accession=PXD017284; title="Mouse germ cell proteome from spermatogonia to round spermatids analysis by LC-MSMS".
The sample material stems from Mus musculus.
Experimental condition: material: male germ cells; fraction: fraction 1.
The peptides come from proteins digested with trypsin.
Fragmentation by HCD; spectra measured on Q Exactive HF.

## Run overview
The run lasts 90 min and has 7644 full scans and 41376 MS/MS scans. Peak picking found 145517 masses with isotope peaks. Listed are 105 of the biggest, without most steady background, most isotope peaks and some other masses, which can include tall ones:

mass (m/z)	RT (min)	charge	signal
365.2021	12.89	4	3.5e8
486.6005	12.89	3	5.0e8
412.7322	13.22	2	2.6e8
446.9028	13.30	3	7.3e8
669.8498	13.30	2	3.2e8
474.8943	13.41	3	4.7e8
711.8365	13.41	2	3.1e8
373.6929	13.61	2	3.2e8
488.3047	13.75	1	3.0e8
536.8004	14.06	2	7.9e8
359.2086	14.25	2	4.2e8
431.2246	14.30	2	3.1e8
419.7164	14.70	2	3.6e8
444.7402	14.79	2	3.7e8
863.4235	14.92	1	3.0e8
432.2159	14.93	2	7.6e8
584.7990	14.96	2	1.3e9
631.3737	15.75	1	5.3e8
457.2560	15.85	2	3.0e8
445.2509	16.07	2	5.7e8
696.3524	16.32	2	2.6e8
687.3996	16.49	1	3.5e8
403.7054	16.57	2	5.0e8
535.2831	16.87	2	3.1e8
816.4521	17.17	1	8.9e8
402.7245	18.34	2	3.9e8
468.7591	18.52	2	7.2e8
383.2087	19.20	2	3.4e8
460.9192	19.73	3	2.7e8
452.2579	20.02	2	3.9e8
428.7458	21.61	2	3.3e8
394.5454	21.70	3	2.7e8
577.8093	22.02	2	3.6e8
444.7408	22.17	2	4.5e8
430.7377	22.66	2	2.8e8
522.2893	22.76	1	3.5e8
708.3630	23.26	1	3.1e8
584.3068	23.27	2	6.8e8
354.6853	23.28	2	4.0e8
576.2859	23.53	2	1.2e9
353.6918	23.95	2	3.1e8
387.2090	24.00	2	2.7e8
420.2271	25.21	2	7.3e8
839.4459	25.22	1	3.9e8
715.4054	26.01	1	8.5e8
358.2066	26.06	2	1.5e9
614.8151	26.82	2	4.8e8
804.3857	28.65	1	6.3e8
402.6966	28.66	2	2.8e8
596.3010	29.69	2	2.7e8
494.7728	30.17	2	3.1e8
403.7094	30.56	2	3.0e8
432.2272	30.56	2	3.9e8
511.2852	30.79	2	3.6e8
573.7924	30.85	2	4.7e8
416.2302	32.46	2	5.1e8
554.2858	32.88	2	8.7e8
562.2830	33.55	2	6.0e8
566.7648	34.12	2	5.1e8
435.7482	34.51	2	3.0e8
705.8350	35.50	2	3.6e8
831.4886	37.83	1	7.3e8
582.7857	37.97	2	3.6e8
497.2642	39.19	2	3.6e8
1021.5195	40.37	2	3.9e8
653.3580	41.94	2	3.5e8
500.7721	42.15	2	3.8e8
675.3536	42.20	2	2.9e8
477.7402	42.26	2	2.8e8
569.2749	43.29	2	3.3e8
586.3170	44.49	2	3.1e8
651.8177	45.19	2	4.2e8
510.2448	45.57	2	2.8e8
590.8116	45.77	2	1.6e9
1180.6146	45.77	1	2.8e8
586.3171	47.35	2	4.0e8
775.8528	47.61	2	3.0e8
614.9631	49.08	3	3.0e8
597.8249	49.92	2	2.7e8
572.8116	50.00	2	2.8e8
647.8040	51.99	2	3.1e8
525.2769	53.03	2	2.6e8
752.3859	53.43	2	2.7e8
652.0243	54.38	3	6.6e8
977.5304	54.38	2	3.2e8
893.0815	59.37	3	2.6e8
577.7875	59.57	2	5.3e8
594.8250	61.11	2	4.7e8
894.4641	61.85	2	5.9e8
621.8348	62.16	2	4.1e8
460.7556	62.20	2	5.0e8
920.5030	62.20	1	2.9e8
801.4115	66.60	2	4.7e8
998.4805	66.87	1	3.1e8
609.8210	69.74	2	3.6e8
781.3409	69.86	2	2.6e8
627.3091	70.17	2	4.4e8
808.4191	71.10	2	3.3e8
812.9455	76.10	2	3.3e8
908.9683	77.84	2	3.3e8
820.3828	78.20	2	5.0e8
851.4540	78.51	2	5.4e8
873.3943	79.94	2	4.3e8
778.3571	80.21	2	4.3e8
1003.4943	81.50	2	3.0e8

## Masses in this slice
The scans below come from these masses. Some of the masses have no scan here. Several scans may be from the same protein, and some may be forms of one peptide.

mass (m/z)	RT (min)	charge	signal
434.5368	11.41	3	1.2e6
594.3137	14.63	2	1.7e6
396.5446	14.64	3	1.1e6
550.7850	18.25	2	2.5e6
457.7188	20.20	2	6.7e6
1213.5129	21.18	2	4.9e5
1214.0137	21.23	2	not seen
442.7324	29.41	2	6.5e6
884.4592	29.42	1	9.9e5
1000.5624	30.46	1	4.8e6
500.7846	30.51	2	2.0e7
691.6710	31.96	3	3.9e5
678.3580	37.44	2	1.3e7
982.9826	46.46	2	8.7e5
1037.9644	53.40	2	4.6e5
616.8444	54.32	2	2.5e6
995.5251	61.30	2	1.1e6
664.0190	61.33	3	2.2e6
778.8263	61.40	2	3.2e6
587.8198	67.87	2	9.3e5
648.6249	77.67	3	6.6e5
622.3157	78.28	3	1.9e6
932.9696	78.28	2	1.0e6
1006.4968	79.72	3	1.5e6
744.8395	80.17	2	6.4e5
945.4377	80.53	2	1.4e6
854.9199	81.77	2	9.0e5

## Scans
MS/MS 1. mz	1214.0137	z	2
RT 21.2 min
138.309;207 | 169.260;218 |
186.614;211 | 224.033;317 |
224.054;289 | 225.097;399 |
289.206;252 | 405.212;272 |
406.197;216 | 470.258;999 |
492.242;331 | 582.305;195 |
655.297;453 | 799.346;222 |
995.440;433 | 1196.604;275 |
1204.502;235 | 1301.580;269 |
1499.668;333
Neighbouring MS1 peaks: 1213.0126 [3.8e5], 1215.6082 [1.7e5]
Suggested sequence: HSGFSTSDHSTANTPQDYSGNSK as its M+2 isotope
ID confidence: 0.60
From: Phosphatidylinositol-3-phosphate phosphatase MTMR7 (Mtmr7, Q9Z2C9), if the peptide is right
Fragment annotation: 655.297 [y6], 995.440 [y9], 225.097 [b2], 492.242 [y5], 405.212 [y4], 1204.502 [prec-NH3++]

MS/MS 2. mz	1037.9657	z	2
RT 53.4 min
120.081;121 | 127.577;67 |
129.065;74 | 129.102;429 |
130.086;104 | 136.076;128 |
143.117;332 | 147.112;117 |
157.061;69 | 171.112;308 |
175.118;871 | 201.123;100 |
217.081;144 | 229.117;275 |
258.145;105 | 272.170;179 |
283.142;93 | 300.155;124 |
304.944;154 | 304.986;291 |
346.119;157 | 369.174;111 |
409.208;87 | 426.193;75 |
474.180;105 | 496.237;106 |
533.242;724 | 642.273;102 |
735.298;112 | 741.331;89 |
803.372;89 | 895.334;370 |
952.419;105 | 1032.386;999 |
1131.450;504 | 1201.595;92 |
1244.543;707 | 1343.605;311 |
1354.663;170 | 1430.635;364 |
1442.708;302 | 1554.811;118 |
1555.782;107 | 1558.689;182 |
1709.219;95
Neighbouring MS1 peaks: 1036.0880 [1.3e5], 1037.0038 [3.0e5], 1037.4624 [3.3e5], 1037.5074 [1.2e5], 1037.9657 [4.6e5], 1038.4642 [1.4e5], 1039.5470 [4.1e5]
Suggested sequence: AVSEEGASVLVHC[Carbamidomethyl]SDGWDR as its M+1 isotope
ID confidence: 0.99
From: Phosphatidylinositol-3-phosphate phosphatase MTMR7 (Mtmr7, Q9Z2C9)
Fragment annotation: 1032.386 [y8], 175.118 [y1], 533.242 [y4], 1244.543 [y10], 1131.450 [y9], 895.334 [y7], 1430.635 [y12], 143.117 [a2], 1343.605 [y11], 171.112 [b2], 1558.689 [y14], 346.119 [int SEE], 217.081 [int SE], 735.298 [y6], 369.174 [b4-H2O], 952.419 [y17++], 258.145 [b3], 129.065 [int GA]

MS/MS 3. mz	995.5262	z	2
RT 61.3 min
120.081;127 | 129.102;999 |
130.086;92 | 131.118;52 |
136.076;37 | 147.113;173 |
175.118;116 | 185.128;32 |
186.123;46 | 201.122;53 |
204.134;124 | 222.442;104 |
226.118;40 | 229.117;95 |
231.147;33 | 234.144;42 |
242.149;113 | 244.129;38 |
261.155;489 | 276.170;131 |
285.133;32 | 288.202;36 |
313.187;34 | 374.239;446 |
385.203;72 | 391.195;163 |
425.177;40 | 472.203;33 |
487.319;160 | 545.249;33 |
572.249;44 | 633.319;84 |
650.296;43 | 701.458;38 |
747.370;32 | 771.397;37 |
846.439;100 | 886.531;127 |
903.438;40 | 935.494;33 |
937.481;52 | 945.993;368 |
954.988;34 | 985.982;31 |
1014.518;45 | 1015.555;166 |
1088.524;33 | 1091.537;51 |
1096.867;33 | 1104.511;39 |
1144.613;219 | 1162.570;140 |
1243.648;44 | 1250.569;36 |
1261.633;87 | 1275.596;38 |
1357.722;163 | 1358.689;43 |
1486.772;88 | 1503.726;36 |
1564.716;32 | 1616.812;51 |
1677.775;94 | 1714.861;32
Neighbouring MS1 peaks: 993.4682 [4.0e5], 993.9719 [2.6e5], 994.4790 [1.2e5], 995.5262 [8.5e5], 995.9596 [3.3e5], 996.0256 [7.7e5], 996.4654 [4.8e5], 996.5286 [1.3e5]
Suggested sequence: FKDLENVEEGQTLIIGGK
ID confidence: 0.99
From: DNA repair and recombination protein RAD54B (Rad54b, Q6PFE3)
Fragment annotation: 129.102 [y1-H2O], 261.155 [y3], 374.239 [y4], 1144.613 [y11], 147.113 [y1], 391.195 [b3], 1357.722 [y13], 487.319 [y5], 276.170 [b2], 886.531 [y9], 120.081 [immonium F], 204.134 [y2], 846.439 [b7], 229.117 [int DL], 130.086 [y1-NH3], 1486.772 [y14], 633.319 [b5], 201.122 [int DL-CO], 1616.812 [b14], 186.123 [y2-H2O], 1104.511 [b9], 244.129 [y3-NH3], 701.458 [y7], 1503.726 [b13], 472.203 [int DLEN], 1714.861 [y16], 747.370 [b6]

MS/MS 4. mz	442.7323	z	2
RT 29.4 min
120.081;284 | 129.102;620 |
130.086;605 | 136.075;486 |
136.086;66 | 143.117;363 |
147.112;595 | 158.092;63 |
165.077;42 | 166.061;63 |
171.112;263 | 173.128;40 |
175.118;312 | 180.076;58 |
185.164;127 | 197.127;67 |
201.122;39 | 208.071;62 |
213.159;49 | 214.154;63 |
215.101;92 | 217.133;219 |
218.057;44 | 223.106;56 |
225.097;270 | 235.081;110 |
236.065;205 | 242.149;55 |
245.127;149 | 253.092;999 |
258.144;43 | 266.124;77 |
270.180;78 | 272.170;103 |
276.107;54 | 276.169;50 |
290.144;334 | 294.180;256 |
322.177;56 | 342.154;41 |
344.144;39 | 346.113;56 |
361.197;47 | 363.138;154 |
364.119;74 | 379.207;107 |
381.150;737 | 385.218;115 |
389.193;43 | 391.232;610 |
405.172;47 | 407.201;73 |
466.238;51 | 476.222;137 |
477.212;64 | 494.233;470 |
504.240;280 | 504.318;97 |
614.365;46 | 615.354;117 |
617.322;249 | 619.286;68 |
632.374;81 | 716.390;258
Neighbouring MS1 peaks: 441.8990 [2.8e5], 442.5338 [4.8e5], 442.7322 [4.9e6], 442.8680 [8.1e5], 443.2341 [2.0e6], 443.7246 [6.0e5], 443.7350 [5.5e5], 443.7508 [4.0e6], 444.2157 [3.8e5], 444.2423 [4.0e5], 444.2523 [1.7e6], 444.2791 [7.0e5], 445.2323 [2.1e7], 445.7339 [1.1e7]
Suggested sequence: DHQLPFK
ID confidence: 0.99
From: tRNA (guanine(37)-N(1))-methyltransferase (Trmt5, Q9D0C4)
Fragment annotation: 253.092 [b2], 381.150 [b3], 129.102 [y1-H2O], 391.232 [y3], 130.086 [y1-NH3], 147.112 [y1], 494.233 [b4], 120.081 [immonium F], 225.097 [a2], 294.180 [y2], 217.133 [int PF-CO], 363.138 [b3-H2O], 245.127 [int PF], 476.222 [b4-H2O], 385.218 [y6++], 235.081 [b2-H2O], 379.207 [int HQL], 504.318 [y4], 632.374 [y5], 266.124 [int HQ], 364.119 [b3-NH3], 477.212 [b4-NH3], 214.154 [int QL-CO], 242.149 [int QL], 466.238 [a4], 276.169 [y2-H2O]

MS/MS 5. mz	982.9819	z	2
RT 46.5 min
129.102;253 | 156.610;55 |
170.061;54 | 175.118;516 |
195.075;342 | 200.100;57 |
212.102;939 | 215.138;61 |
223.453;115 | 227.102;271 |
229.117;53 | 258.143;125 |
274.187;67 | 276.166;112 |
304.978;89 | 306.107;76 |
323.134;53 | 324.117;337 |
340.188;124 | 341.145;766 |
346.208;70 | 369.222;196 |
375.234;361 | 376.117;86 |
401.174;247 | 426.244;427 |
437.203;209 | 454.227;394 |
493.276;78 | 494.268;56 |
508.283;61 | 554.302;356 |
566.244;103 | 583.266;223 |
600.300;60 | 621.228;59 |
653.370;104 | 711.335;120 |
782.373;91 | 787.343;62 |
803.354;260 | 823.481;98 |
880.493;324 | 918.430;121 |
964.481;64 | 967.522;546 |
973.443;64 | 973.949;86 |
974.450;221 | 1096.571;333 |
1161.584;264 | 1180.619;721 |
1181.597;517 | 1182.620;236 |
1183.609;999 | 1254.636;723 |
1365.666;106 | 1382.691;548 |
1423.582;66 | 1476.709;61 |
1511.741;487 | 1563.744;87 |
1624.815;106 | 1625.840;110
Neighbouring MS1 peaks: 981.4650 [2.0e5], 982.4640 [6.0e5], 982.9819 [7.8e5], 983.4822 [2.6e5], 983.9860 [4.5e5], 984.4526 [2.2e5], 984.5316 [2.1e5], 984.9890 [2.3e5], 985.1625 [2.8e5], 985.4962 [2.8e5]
Suggested sequence: NPELEQASESGGLVQGPPR
ID confidence: 0.99
From: SH3 domain-containing protein 19 (Sh3d19, Q91X43)
Fragment annotation: 1183.609 [y12], 212.102 [b2], 341.145 [b3], 1254.636 [y13], 1382.691 [y14], 967.522 [y10], 175.118 [y1], 1511.741 [y15], 426.244 [y4], 454.227 [b4], 554.302 [y5], 195.075 [b2-NH3], 324.117 [b3-NH3], 1096.571 [y11], 880.493 [y9], 227.102 [int PE], 583.266 [b5], 437.203 [b4-NH3], 369.222 [y3], 711.335 [b6], 1624.815 [y16], 1365.666 [y14-NH3], 653.370 [y6], 566.244 [b5-NH3], 823.481 [y8], 782.373 [b7], 200.100 [int QA], 323.134 [b3-H2O]

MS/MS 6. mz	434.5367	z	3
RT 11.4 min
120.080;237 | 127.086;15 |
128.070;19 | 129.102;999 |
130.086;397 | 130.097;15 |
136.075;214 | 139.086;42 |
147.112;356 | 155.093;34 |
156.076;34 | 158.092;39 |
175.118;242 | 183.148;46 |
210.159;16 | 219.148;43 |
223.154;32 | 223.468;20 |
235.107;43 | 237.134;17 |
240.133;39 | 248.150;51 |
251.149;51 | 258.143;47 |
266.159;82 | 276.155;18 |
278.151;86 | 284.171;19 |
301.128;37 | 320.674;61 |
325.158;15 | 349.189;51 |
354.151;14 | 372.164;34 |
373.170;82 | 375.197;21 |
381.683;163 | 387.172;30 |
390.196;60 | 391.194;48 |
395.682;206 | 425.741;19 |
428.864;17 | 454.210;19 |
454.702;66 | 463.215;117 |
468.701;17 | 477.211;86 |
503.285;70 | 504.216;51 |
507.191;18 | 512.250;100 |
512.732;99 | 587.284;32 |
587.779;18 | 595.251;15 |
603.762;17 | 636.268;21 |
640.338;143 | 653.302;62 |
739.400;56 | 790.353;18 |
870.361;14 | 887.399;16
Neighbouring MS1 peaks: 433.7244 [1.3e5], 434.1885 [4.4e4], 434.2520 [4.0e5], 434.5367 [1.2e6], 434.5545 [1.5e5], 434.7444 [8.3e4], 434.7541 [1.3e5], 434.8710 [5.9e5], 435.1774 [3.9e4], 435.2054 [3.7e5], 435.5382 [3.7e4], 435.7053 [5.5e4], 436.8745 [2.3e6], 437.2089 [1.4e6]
Suggested sequence: HKESGNHYAMK
ID confidence: 0.99
From: cAMP-dependent protein kinase catalytic subunit alpha (Prkaca, P05132)
Fragment annotation: 129.102 [y1-H2O], 130.086 [y1-NH3], 147.112 [y1], 136.075 [immonium Y], 395.682 [b7++], 512.250 [y4], 512.732 [b9++], 278.151 [y2], 477.211 [b8++], 266.159 [b2], 653.302 [b6], 349.189 [y3], 504.216 [b9-NH3++], 248.150 [b2-H2O], 372.164 [int HYA], 387.172 [b7-NH3++], 636.268 [b6-NH3], 454.210 [y8++], 790.353 [b7], 468.701 [b8-NH3++], 428.864 [prec-NH3+++], 325.158 [y5++]

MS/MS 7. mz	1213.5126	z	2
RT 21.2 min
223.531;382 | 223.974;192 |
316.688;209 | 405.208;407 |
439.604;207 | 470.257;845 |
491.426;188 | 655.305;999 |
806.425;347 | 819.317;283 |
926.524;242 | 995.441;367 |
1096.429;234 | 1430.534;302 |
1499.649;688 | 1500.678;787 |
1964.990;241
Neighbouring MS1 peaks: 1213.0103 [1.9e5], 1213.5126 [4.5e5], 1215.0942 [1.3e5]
Suggested sequence: HSGFSTSDHSTANTPQDYSGNSK as its M+1 isotope
ID confidence: 0.60
From: Phosphatidylinositol-3-phosphate phosphatase MTMR7 (Mtmr7, Q9Z2C9), if the peptide is right
Fragment annotation: 655.305 [y6], 405.208 [y4], 995.441 [y9], 819.317 [b8], 1096.429 [b21++]

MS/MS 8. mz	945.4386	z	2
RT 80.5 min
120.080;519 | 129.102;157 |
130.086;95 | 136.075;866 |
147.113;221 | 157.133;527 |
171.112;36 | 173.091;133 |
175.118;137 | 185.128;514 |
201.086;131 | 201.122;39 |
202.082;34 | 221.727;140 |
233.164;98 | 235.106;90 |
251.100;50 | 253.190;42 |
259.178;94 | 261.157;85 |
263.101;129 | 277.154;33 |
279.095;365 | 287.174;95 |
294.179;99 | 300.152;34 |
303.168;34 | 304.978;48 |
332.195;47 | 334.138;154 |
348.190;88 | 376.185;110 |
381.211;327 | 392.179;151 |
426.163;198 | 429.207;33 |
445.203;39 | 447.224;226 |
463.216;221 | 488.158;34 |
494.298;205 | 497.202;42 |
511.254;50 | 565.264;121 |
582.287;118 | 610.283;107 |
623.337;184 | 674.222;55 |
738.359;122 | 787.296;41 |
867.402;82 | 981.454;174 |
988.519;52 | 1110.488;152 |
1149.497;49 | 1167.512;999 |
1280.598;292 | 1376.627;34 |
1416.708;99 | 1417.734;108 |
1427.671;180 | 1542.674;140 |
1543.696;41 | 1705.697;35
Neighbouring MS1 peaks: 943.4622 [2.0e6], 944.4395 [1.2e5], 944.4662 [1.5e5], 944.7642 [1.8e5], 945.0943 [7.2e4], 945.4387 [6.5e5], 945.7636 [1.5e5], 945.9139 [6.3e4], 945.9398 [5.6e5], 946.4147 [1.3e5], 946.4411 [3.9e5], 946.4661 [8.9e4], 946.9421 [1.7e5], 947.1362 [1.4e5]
Suggested sequence: ALYDFLGENEDELSFK
ID confidence: 0.99
From: SH3 domain-containing protein 19 (Sh3d19, Q91X43)
Fragment annotation: 1167.512 [y10], 136.075 [immonium Y], 157.133 [a2], 120.080 [immonium F], 185.128 [b2], 279.095 [int YD], 381.211 [y3], 1280.598 [y11], 447.224 [int FLGE], 147.113 [y1], 463.216 [b4], 494.298 [y4], 426.163 [int YDF], 623.337 [y5], 1427.671 [y12], 981.454 [y8], 129.102 [y1-H2O], 1110.488 [y9], 392.179 [int LYD], 1542.674 [y13], 263.101 [int DF], 738.359 [y6], 582.287 [a5], 376.185 [int DFL], 610.283 [b5], 294.179 [y2], 233.164 [int FL-CO], 130.086 [y1-NH3], 235.106 [int SF], 348.190 [b3], 261.157 [int FL], 867.402 [y7], 251.100 [int YD-CO], 1149.497 [y10-H2O], 445.203 [b4-H2O], 201.122 [int LS], 171.112 [int LG], 300.152 [int LGE], 488.158 [int ENED], 277.154 [y2-NH3]

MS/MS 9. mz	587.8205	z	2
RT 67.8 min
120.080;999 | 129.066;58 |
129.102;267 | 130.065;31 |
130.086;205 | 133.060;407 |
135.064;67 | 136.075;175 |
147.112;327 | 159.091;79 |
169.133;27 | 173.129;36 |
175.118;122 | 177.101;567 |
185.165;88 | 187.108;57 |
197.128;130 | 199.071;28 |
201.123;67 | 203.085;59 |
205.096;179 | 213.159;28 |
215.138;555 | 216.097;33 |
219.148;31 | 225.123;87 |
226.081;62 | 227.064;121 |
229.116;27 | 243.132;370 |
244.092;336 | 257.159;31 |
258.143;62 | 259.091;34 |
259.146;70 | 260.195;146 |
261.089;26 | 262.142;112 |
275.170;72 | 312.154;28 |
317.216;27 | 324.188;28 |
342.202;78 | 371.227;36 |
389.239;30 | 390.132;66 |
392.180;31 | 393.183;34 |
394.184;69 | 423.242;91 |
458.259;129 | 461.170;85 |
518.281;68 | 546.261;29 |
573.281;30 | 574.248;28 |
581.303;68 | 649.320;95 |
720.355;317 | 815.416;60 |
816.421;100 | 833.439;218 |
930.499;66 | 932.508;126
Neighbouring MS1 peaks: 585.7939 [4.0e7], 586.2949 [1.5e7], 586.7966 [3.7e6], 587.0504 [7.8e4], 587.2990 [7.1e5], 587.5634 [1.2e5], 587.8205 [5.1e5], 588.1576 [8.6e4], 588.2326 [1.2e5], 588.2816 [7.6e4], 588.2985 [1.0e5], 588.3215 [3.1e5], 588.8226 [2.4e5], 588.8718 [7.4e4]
Suggested sequence: ELVIAMEELK
ID confidence: 0.99
From: Exocyst complex component 6B (Exoc6b, A6H5Z3)
Fragment annotation: 215.138 [a2], 243.132 [b2], 147.112 [y1], 720.355 [y6], 129.102 [y1-H2O], 833.439 [y7], 130.086 [y1-NH3], 260.195 [y2], 932.508 [y8], 816.421 [y7-NH3], 649.320 [y5], 225.123 [b2-H2O], 461.170 [int AMEE], 342.202 [b3], 518.281 [y4], 390.132 [int MEE], 371.227 [y3-H2O], 389.239 [y3], 324.188 [b3-H2O]

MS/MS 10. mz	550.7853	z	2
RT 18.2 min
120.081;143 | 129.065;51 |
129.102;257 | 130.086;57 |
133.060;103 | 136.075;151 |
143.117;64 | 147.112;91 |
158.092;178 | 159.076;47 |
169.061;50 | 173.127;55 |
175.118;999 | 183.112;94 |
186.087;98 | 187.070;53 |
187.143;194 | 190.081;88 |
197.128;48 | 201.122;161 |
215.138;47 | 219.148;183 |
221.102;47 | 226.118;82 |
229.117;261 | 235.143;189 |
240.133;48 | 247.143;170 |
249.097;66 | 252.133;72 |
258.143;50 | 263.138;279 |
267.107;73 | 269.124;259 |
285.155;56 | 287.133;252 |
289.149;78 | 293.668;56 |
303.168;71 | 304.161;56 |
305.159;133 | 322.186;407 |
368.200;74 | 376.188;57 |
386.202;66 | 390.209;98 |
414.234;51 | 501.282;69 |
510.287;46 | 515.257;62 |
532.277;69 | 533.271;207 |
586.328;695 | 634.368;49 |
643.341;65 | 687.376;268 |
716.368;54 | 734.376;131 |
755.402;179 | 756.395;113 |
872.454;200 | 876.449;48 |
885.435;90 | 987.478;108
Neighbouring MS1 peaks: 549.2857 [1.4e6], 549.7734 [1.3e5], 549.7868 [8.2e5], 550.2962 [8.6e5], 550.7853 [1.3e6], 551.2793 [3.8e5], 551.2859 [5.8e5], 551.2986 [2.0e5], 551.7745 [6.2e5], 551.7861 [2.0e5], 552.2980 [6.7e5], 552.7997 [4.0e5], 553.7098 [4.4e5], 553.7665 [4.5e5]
Suggested sequence: LDGQTPVSQR
ID confidence: 0.99
From: DNA repair and recombination protein RAD54B (Rad54b, Q6PFE3)
Fragment annotation: 175.118 [y1], 586.328 [y5], 687.376 [y6], 229.117 [b2], 269.124 [int GQT-H2O], 287.133 [int GQT], 872.454 [y8], 158.092 [y1-NH3], 201.122 [a2], 987.478 [y9], 390.209 [y3], 285.155 [y5-NH3++], 293.668 [y5++], 258.143 [a3]

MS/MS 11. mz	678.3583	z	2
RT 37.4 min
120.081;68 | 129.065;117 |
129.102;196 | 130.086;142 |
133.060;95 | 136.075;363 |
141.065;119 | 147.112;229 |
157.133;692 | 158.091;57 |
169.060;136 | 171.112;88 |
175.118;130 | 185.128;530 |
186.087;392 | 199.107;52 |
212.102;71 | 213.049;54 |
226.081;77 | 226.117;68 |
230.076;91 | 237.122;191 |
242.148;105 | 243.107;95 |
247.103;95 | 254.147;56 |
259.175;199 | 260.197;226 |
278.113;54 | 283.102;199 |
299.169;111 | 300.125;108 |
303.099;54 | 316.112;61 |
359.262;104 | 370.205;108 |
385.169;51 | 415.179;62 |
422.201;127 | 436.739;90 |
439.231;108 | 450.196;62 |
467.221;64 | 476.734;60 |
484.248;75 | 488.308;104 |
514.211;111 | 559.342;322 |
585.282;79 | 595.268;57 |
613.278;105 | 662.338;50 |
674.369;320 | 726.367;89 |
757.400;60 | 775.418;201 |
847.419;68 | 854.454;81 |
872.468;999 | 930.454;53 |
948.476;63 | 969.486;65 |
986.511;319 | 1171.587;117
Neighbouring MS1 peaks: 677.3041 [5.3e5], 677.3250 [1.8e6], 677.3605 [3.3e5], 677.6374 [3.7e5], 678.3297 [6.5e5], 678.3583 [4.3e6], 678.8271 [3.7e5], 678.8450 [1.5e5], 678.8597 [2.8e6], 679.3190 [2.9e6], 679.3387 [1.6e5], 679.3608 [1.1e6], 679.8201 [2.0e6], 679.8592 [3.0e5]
Suggested sequence: unknown

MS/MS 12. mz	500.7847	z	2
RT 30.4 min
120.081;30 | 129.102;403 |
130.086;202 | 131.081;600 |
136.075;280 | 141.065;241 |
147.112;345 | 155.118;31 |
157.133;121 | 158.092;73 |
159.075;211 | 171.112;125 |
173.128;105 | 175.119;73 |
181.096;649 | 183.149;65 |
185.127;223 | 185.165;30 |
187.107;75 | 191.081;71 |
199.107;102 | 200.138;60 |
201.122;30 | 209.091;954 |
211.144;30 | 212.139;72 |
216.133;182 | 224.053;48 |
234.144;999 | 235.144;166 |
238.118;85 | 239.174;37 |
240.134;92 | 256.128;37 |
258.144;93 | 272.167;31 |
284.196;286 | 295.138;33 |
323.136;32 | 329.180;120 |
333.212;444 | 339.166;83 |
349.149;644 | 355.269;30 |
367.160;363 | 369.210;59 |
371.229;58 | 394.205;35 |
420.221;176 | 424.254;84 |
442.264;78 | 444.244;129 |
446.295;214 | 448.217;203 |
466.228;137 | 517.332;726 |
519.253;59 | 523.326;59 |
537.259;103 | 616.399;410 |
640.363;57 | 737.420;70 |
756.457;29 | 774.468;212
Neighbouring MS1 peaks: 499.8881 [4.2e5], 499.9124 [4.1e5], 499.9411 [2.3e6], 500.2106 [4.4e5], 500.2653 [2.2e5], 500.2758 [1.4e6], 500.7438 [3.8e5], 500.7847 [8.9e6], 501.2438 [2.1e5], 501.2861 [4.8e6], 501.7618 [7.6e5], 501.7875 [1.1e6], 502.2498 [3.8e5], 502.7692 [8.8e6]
Suggested sequence: EPGTVALVSK
ID confidence: 0.99
From: GrpE protein homolog 1, mitochondrial (Grpel1, Q99LP6)
Fragment annotation: 234.144 [y2], 209.091 [b2-H2O], 517.332 [y5], 131.081 [int GT-CO], 333.212 [y3], 616.399 [y6], 129.102 [y1-H2O], 367.160 [b4-H2O], 147.112 [y1], 284.196 [int VAL], 141.065 [int GT-H2O], 185.127 [int AL], 446.295 [y4], 774.468 [y8], 159.075 [int GT], 130.086 [y1-NH3], 216.133 [y2-H2O], 466.228 [b5-H2O], 171.112 [int VA], 157.133 [int AL-CO], 329.180 [int GTVA], 173.128 [int TV-CO], 537.259 [b6-H2O], 199.107 [a2], 258.144 [int GTV], 240.134 [int GTV-H2O], 187.107 [int VS], 371.229 [int ALVS], 256.128 [a3], 201.122 [int TV], 756.457 [y8-H2O]

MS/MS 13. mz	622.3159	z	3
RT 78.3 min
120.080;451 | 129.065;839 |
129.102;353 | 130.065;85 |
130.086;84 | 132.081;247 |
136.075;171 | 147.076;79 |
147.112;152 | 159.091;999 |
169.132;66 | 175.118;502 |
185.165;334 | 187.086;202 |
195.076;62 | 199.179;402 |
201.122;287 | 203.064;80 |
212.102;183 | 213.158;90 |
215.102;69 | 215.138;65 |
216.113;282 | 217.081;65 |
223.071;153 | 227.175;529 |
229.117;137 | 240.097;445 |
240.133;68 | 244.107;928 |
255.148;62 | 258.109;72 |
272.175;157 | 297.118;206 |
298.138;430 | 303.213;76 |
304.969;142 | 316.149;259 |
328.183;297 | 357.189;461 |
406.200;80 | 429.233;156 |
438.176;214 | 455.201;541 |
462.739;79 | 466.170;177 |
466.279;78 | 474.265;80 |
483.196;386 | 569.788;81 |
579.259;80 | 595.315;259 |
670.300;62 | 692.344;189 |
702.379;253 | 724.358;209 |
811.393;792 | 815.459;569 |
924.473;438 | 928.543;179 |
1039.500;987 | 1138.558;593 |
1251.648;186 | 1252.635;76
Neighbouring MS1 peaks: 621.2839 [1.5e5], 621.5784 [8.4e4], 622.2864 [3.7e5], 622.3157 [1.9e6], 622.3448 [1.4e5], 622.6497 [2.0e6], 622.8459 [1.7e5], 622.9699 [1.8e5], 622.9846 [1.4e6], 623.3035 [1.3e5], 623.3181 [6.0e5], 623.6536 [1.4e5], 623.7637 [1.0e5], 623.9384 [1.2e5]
Suggested sequence: EQGWLLVDLSEEYKR
ID confidence: 0.99
From: Phosphatidylinositol-3-phosphate phosphatase MTMR7 (Mtmr7, Q9Z2C9)
Fragment annotation: 159.091 [immonium W], 1039.500 [y8], 811.393 [y6], 1138.558 [y9], 175.118 [y1], 357.189 [int GWL], 240.097 [b2-H2O], 924.473 [y7], 483.196 [b4-H2O], 328.183 [int LVD], 595.315 [y4], 724.358 [y5], 297.118 [b3-H2O], 1251.648 [y10], 136.075 [immonium Y], 569.788 [y9++], 406.200 [y6++], 462.739 [y7++], 466.279 [y3], 303.213 [y2], 258.109 [b2]
Probable second peptide in the scan: DSLIIIDELGR (2+), giving 203.064 [b2], 316.149 [b3], 429.233 [b4], 474.265 [y4], 702.379 [y6], 815.459 [y7], 928.543 [y8]

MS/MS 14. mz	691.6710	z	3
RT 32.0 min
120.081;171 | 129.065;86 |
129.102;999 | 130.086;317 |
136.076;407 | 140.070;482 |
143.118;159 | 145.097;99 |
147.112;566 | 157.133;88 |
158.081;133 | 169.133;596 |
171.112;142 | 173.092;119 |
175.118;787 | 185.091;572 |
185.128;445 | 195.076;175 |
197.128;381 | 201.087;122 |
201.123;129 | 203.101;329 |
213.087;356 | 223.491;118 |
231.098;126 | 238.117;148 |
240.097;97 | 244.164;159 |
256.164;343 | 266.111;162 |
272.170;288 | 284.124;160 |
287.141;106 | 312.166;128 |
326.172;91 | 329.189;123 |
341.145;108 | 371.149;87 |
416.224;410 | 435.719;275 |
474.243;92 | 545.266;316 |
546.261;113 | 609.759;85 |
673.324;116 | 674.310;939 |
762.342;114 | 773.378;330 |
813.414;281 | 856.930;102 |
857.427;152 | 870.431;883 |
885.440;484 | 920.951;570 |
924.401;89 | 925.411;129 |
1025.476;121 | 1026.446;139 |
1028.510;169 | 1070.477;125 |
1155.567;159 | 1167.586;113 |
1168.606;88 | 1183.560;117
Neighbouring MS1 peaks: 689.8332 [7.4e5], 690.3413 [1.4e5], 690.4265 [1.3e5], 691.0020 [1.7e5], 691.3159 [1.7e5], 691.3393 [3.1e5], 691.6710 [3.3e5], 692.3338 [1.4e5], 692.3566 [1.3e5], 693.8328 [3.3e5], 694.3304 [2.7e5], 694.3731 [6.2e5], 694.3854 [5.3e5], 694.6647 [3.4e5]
Suggested sequence: ETAGSTNSRPSIPVEESPGR as its M+2 isotope
ID confidence: 0.99
From: Metal transporter CNNM3 (Cnnm3, Q32NY4)
Fragment annotation: 674.310 [y6], 870.431 [y8], 175.118 [y1], 169.133 [int PV-CO], 185.091 [int PS], 920.951 [y18++], 885.440 [y17++], 416.224 [y4], 197.128 [int PV], 213.087 [b2-H2O], 773.378 [y7], 203.101 [a2], 545.266 [y5], 813.414 [y15++], 435.719 [y8++], 284.124 [b3-H2O], 857.427 [y16++ isotope], 201.123 [int SI], 312.166 [y3-NH3], 231.098 [b2], 1070.477 [b11-H2O], 329.189 [y3], 173.092 [int TA], 1183.560 [b12-H2O], 341.145 [b4-H2O], 856.930 [y16++], 145.097 [int TA-CO], 326.172 [int PVE], 129.065 [int AG]

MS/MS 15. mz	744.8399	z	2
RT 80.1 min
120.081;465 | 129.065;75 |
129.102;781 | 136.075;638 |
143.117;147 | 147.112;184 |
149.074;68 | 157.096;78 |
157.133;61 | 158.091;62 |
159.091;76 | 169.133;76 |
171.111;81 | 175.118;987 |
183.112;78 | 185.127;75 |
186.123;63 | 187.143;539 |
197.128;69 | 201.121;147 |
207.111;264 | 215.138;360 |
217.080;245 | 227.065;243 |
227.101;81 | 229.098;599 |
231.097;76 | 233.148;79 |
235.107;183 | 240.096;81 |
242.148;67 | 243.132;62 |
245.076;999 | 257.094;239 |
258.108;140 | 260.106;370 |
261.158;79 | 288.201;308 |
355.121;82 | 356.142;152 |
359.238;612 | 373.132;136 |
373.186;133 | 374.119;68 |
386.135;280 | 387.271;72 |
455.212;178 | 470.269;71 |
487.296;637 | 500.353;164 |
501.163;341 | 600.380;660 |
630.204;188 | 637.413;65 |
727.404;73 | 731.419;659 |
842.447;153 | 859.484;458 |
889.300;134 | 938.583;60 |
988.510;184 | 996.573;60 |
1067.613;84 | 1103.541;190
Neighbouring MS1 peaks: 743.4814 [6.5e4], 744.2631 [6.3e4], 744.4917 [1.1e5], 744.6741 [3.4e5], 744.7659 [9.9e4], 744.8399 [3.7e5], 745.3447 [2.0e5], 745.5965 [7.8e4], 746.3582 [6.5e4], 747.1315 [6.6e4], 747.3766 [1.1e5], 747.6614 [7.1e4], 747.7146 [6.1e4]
Suggested sequence: C[Pyro-carbamidomethyl]LEDEQMLQAIR
ID confidence: 0.75
From: Phosphatidylinositol-3-phosphate phosphatase MTMR7 (Mtmr7, Q9Z2C9), if the peptide is right
Fragment annotation: 245.076 [int ED], 175.118 [y1], 600.380 [y5], 731.419 [y6], 487.296 [y4], 359.238 [y3], 229.098 [a2], 859.484 [y7], 260.106 [int QM], 215.138 [int LE-CO], 501.163 [b4], 288.201 [y2], 386.135 [b3], 217.080 [int ED-CO], 227.065 [int ED-H2O], 257.094 [b2], 1103.541 [y9], 630.204 [b5], 988.510 [y8], 842.447 [y7-NH3], 258.108 [int EQ], 373.132 [int DEQ], 889.300 [b7], 373.186 [int QML], 355.121 [int DEQ-H2O], 240.096 [int EQ-H2O], 185.127 [int AI], 470.269 [y4-NH3], 374.119 [int EDE], 242.148 [int LQ], 158.091 [y1-NH3], 243.132 [int LE], 157.133 [int AI-CO]

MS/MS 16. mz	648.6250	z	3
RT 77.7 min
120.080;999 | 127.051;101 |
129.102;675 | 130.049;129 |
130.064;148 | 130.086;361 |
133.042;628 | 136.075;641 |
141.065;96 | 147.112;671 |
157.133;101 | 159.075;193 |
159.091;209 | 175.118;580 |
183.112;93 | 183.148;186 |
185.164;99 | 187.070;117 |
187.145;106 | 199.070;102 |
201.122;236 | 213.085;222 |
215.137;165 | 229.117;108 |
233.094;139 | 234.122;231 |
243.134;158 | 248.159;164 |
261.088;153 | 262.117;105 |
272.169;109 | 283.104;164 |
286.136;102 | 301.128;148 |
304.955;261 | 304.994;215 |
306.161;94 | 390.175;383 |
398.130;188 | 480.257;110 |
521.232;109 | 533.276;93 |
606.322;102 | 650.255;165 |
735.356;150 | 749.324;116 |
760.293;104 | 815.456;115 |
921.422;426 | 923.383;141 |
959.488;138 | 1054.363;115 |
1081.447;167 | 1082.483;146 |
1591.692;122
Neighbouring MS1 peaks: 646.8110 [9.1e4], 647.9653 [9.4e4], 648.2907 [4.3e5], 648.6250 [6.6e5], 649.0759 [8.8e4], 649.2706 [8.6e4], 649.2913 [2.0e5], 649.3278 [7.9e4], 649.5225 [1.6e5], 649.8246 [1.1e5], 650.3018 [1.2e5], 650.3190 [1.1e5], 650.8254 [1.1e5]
Suggested sequence: NFQMEVLC[Carbamidomethyl]GEENMLTK as its M+1 isotope
ID confidence: 0.99
From: tRNA (guanine(37)-N(1))-methyltransferase (Trmt5, Q9D0C4)
Fragment annotation: 120.080 [immonium F], 129.102 [y1-H2O], 147.112 [y1], 133.042 [immonium C(cam)], 921.422 [y8], 390.175 [b3], 130.086 [y1-NH3], 234.122 [a2], 1081.447 [y9], 650.255 [b5], 248.159 [y2], 749.324 [b6], 262.117 [b2], 606.322 [y5]

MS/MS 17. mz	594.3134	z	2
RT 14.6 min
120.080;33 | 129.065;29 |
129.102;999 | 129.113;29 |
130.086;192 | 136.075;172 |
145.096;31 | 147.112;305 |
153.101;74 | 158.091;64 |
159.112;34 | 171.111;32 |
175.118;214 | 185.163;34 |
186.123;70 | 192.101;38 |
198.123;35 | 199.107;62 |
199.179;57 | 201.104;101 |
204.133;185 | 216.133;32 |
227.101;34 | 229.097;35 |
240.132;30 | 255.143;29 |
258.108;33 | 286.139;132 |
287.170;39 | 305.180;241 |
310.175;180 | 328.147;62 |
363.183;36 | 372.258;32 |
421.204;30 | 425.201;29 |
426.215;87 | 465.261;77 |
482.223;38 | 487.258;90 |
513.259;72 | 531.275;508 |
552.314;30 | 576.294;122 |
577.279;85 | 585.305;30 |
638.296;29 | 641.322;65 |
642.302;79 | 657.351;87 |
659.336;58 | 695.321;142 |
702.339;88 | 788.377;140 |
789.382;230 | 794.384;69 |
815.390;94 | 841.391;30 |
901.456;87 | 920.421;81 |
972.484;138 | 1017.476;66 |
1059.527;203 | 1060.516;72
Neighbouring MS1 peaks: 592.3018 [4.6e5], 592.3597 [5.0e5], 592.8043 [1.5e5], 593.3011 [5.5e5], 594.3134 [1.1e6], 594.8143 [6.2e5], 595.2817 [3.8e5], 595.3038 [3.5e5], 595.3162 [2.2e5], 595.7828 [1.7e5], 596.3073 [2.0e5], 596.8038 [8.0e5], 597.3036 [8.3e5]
Suggested sequence: KSALEQPETGK
ID confidence: 0.99
From: Zinc finger CCCH domain-containing protein 4 (Zc3h4, Q6ZPZ3)
Fragment annotation: 129.102 [y1-H2O], 531.275 [y5], 147.112 [y1], 305.180 [y3], 1059.527 [y10], 130.086 [y1-NH3], 204.133 [y2], 788.377 [y7], 972.484 [y9], 901.456 [y8], 657.351 [b6], 642.302 [y6-NH3], 513.259 [y5-H2O], 186.123 [y2-H2O], 641.322 [y6-H2O], 328.147 [int PET], 199.107 [b2-NH3], 659.336 [y6], 287.170 [b3], 198.123 [b2-H2O], 216.133 [b2], 585.305 [prec-H2O++]
Probable second peptide in the scan: YTQVGPDHNR (2+), giving 175.118 [y1], 426.215 [y3], 638.296 [y5], 695.321 [y6], 794.384 [y7]

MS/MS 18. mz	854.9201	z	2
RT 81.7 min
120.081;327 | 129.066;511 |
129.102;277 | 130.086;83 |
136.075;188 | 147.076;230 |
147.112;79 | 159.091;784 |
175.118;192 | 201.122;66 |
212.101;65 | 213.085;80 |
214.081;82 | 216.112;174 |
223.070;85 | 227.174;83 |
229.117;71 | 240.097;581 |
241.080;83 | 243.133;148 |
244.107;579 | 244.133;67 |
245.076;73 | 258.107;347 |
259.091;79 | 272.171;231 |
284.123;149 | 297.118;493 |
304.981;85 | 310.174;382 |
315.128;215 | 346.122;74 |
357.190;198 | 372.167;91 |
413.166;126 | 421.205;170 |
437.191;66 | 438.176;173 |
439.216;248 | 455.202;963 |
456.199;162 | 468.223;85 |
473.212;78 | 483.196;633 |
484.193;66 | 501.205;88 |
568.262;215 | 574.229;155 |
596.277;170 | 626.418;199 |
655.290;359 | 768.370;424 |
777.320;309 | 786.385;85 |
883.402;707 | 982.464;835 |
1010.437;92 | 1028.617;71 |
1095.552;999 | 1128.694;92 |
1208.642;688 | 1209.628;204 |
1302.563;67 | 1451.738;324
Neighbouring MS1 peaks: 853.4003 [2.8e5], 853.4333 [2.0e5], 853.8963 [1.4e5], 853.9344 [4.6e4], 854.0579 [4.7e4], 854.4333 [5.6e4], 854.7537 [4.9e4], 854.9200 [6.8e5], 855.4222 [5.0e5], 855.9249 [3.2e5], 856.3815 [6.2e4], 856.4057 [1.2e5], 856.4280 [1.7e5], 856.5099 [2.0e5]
Compared with scan 13, the neutral mass is about 156.10 Da lighter. Shared peaks include that scan's b2. Shifted by that mass: scan 13's y2 to 147.112 (y1 here), y3 to 310.174 (y2 here), y4 to 439.216 (y3 here), y5 to 568.262 (y4 here), y6 to 655.290 (y5 here).
Suggested sequence: EQGWLLVDLSEEYK
ID confidence: 0.99
From: Phosphatidylinositol-3-phosphate phosphatase MTMR7 (Mtmr7, Q9Z2C9)
Fragment annotation: 1095.552 [y9], 982.464 [y8], 159.091 [immonium W], 883.402 [y7], 1208.642 [y10], 483.196 [b4-H2O], 240.097 [b2-H2O], 244.107 [int GW], 297.118 [b3-H2O], 768.370 [y6], 310.174 [y2], 655.290 [y5], 258.107 [b2], 1451.738 [y12], 129.102 [y1-H2O], 439.216 [y3], 315.128 [b3], 568.262 [y4], 357.190 [int GWL], 136.075 [immonium Y], 216.112 [int GW-CO], 421.205 [y3-H2O], 596.277 [b5-H2O], 372.167 [int QGW], 501.205 [b4], 241.080 [b2-NH3], 227.174 [int LL], 130.086 [y1-NH3], 147.112 [y1], 259.091 [int EE], 473.212 [a4], 346.122 [int SEE], 229.117 [int DL], 201.122 [int LS]

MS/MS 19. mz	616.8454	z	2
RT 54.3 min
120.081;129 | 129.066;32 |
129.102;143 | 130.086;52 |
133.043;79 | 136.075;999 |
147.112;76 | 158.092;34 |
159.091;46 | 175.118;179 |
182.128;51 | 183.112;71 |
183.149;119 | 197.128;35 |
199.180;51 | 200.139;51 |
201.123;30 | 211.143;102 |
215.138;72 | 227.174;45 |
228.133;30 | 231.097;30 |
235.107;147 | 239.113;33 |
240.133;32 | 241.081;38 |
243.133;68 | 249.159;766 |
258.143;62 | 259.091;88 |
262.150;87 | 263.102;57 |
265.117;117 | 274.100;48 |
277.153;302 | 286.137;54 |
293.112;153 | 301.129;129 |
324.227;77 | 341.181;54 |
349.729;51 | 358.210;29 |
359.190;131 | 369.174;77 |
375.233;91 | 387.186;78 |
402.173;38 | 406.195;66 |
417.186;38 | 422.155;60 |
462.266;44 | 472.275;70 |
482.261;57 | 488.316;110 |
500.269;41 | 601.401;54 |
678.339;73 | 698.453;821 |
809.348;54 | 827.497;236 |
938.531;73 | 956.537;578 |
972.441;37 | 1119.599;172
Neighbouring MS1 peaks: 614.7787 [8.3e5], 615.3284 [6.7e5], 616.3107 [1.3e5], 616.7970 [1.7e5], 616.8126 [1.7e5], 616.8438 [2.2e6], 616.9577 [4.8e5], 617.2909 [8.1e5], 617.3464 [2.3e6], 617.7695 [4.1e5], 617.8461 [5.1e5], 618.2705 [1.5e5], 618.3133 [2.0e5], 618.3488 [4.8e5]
Suggested sequence: IYEEPIIISR
ID confidence: 0.99
From: DNA repair and recombination protein RAD54B (Rad54b, Q6PFE3)
Fragment annotation: 136.075 [immonium Y], 698.453 [y6], 249.159 [a2], 956.537 [y8], 277.153 [b2], 827.497 [y7], 175.118 [y1], 1119.599 [y9], 293.112 [int YE], 183.149 [int PI-CO], 265.117 [int YE-CO], 488.316 [y4], 211.143 [int PI], 375.233 [y3], 259.091 [int EE], 262.150 [y2], 324.227 [int PII], 938.531 [y8-H2O], 183.112 [int IS-H2O], 406.195 [b3], 422.155 [int YEE], 601.401 [y5], 199.180 [int II-CO], 349.729 [y6++], 227.174 [int II], 241.081 [int EE-H2O], 158.092 [y1-NH3], 231.097 [int EE-CO], 201.123 [int IS], 358.210 [y3-NH3]

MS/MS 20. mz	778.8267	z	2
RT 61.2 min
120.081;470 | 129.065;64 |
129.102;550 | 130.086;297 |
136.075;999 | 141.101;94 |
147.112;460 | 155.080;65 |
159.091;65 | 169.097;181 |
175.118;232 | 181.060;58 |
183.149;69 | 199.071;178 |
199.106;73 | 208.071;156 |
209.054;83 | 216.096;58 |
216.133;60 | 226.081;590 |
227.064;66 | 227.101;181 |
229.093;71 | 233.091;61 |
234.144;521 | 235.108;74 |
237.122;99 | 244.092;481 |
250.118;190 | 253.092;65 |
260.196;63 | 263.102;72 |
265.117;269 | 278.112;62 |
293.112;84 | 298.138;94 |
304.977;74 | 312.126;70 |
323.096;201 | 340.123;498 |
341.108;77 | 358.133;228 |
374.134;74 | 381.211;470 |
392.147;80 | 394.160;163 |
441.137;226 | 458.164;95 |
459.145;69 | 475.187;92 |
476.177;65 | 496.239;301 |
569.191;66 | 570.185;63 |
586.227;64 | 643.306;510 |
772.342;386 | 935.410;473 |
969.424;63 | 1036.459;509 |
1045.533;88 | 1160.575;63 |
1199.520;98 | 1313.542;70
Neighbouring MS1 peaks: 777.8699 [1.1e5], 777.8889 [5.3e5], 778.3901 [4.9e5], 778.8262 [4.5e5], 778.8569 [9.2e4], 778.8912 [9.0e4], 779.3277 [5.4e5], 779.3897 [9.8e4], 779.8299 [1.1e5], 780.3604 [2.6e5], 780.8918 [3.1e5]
Suggested sequence: ENNYTYEFDFSK
ID confidence: 0.99
From: tRNA (guanine(37)-N(1))-methyltransferase (Trmt5, Q9D0C4)
Fragment annotation: 136.075 [immonium Y], 226.081 [b2-H2O], 129.102 [y1-H2O], 234.144 [y2], 643.306 [y5], 1036.459 [y8], 340.123 [b3-H2O], 244.092 [b2], 935.410 [y7], 120.081 [immonium F], 381.211 [y3], 147.112 [y1], 772.342 [y6], 496.239 [y4], 130.086 [y1-NH3], 265.117 [int YT], 358.133 [b3], 250.118 [int NY-CO], 394.160 [int TYE], 237.122 [int YT-CO], 1199.520 [y9], 293.112 [int YE], 341.108 [b3-NH3], 235.108 [int FS], 263.102 [int FD], 229.093 [int NN], 227.064 [b2-NH3], 278.112 [int NY], 216.133 [y2-H2O], 216.096 [a2]

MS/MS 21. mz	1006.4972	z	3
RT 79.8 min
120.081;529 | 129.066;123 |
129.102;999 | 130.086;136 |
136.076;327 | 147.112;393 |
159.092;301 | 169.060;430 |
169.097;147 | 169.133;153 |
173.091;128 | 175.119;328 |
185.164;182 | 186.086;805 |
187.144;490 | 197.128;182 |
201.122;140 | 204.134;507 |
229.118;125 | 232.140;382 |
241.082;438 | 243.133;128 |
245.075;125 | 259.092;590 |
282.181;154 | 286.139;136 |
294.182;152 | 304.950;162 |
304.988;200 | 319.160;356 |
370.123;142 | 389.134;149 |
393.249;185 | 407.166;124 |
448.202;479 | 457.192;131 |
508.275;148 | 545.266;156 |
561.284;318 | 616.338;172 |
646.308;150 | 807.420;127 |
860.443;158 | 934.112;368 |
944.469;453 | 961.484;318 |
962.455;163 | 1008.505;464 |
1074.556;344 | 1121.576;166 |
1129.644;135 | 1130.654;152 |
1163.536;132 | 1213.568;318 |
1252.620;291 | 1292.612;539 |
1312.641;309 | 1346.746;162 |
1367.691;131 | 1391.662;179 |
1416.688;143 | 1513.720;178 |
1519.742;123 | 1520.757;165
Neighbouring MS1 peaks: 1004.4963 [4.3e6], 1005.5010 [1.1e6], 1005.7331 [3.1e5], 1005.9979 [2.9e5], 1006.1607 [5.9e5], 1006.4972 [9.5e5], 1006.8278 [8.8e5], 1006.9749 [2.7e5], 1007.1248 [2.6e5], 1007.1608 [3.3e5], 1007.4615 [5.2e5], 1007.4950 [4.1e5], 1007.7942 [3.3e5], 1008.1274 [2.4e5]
Suggested sequence: GQPPVVDGELYNEVKVEESSWLIEDGK as its M+1 isotope
ID confidence: 0.85
From: Nuclear migration protein nudC (Nudc, O35685)
Fragment annotation: 129.102 [y1-H2O], 186.086 [b2], 1292.612 [y11], 204.134 [y2], 448.202 [y4], 944.469 [y25+++], 169.060 [b2-NH3], 147.112 [y1], 319.160 [y3], 136.076 [immonium Y], 561.284 [y5], 159.092 [immonium W], 393.249 [int PPVV], 1391.662 [y12], 1520.757 [y13 isotope], 860.443 [y7], 294.182 [int PPV], 508.275 [int PPVVD], 130.086 [y1-NH3], 1519.742 [y13]

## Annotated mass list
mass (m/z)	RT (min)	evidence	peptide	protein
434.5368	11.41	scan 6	HKESGNHYAMK	Prkaca
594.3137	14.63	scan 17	KSALEQPETGK	Zc3h4
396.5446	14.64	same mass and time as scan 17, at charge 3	KSALEQPETGK	Zc3h4
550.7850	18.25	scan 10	LDGQTPVSQR	Rad54b
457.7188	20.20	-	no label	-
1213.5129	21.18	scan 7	HSGFSTSDHSTANTPQDYSGNSK as its M+1 isotope (uncertain)	Mtmr7, if the peptide is right
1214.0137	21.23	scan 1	HSGFSTSDHSTANTPQDYSGNSK as its M+2 isotope (uncertain)	Mtmr7, if the peptide is right
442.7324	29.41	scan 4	DHQLPFK	Trmt5
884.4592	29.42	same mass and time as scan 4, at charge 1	DHQLPFK	Trmt5
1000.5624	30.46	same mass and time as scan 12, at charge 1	EPGTVALVSK	Grpel1
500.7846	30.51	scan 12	EPGTVALVSK	Grpel1
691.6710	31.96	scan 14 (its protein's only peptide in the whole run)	ETAGSTNSRPSIPVEESPGR as its M+2 isotope	Cnnm3 (rests on one peptide)
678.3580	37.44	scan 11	no label	-
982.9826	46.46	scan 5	NPELEQASESGGLVQGPPR	Sh3d19
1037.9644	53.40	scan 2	AVSEEGASVLVHC[Carbamidomethyl]SDGWDR as its M+1 isotope	Mtmr7
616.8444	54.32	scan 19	IYEEPIIISR	Rad54b
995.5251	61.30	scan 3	FKDLENVEEGQTLIIGGK	Rad54b
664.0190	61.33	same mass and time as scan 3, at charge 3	FKDLENVEEGQTLIIGGK	Rad54b
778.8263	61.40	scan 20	ENNYTYEFDFSK	Trmt5
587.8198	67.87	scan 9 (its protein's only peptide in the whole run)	ELVIAMEELK	Exoc6b (rests on one peptide)
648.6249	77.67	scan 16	NFQMEVLC[Carbamidomethyl]GEENMLTK as its M+1 isotope	Trmt5
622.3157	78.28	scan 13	EQGWLLVDLSEEYKR	Mtmr7
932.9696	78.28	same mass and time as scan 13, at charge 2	EQGWLLVDLSEEYKR	Mtmr7
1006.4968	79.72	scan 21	GQPPVVDGELYNEVKVEESSWLIEDGK as its M+1 isotope	Nudc
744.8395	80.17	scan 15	C[Pyro-carbamidomethyl]LEDEQMLQAIR (uncertain)	Mtmr7, if the peptide is right
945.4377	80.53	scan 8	ALYDFLGENEDELSFK	Sh3d19
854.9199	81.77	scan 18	EQGWLLVDLSEEYK	Mtmr7

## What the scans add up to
- Scans 2, 13 and 18: 3 peptides of Phosphatidylinositol-3-phosphate phosphatase MTMR7 (Mtmr7, Q9Z2C9). These scans cover residues 124-138 and 326-344 of its 660 residues. Scans 1, 7 and 15 may belong here too.
- Scans 3, 10 and 19: 3 peptides of DNA repair and recombination protein RAD54B (Rad54b, Q6PFE3). These scans cover residues 153-170, 469-478 and 668-677 of its 886 residues.
- Scans 4, 16 and 20: 3 peptides of tRNA (guanine(37)-N(1))-methyltransferase (Trmt5, Q9D0C4). These scans cover residues 206-212, 242-257 and 260-271 of its 501 residues.
- Scans 5 and 8: 2 peptides of SH3 domain-containing protein 19 (Sh3d19, Q91X43). These scans cover residues 303-321 and 736-751 of its 789 residues.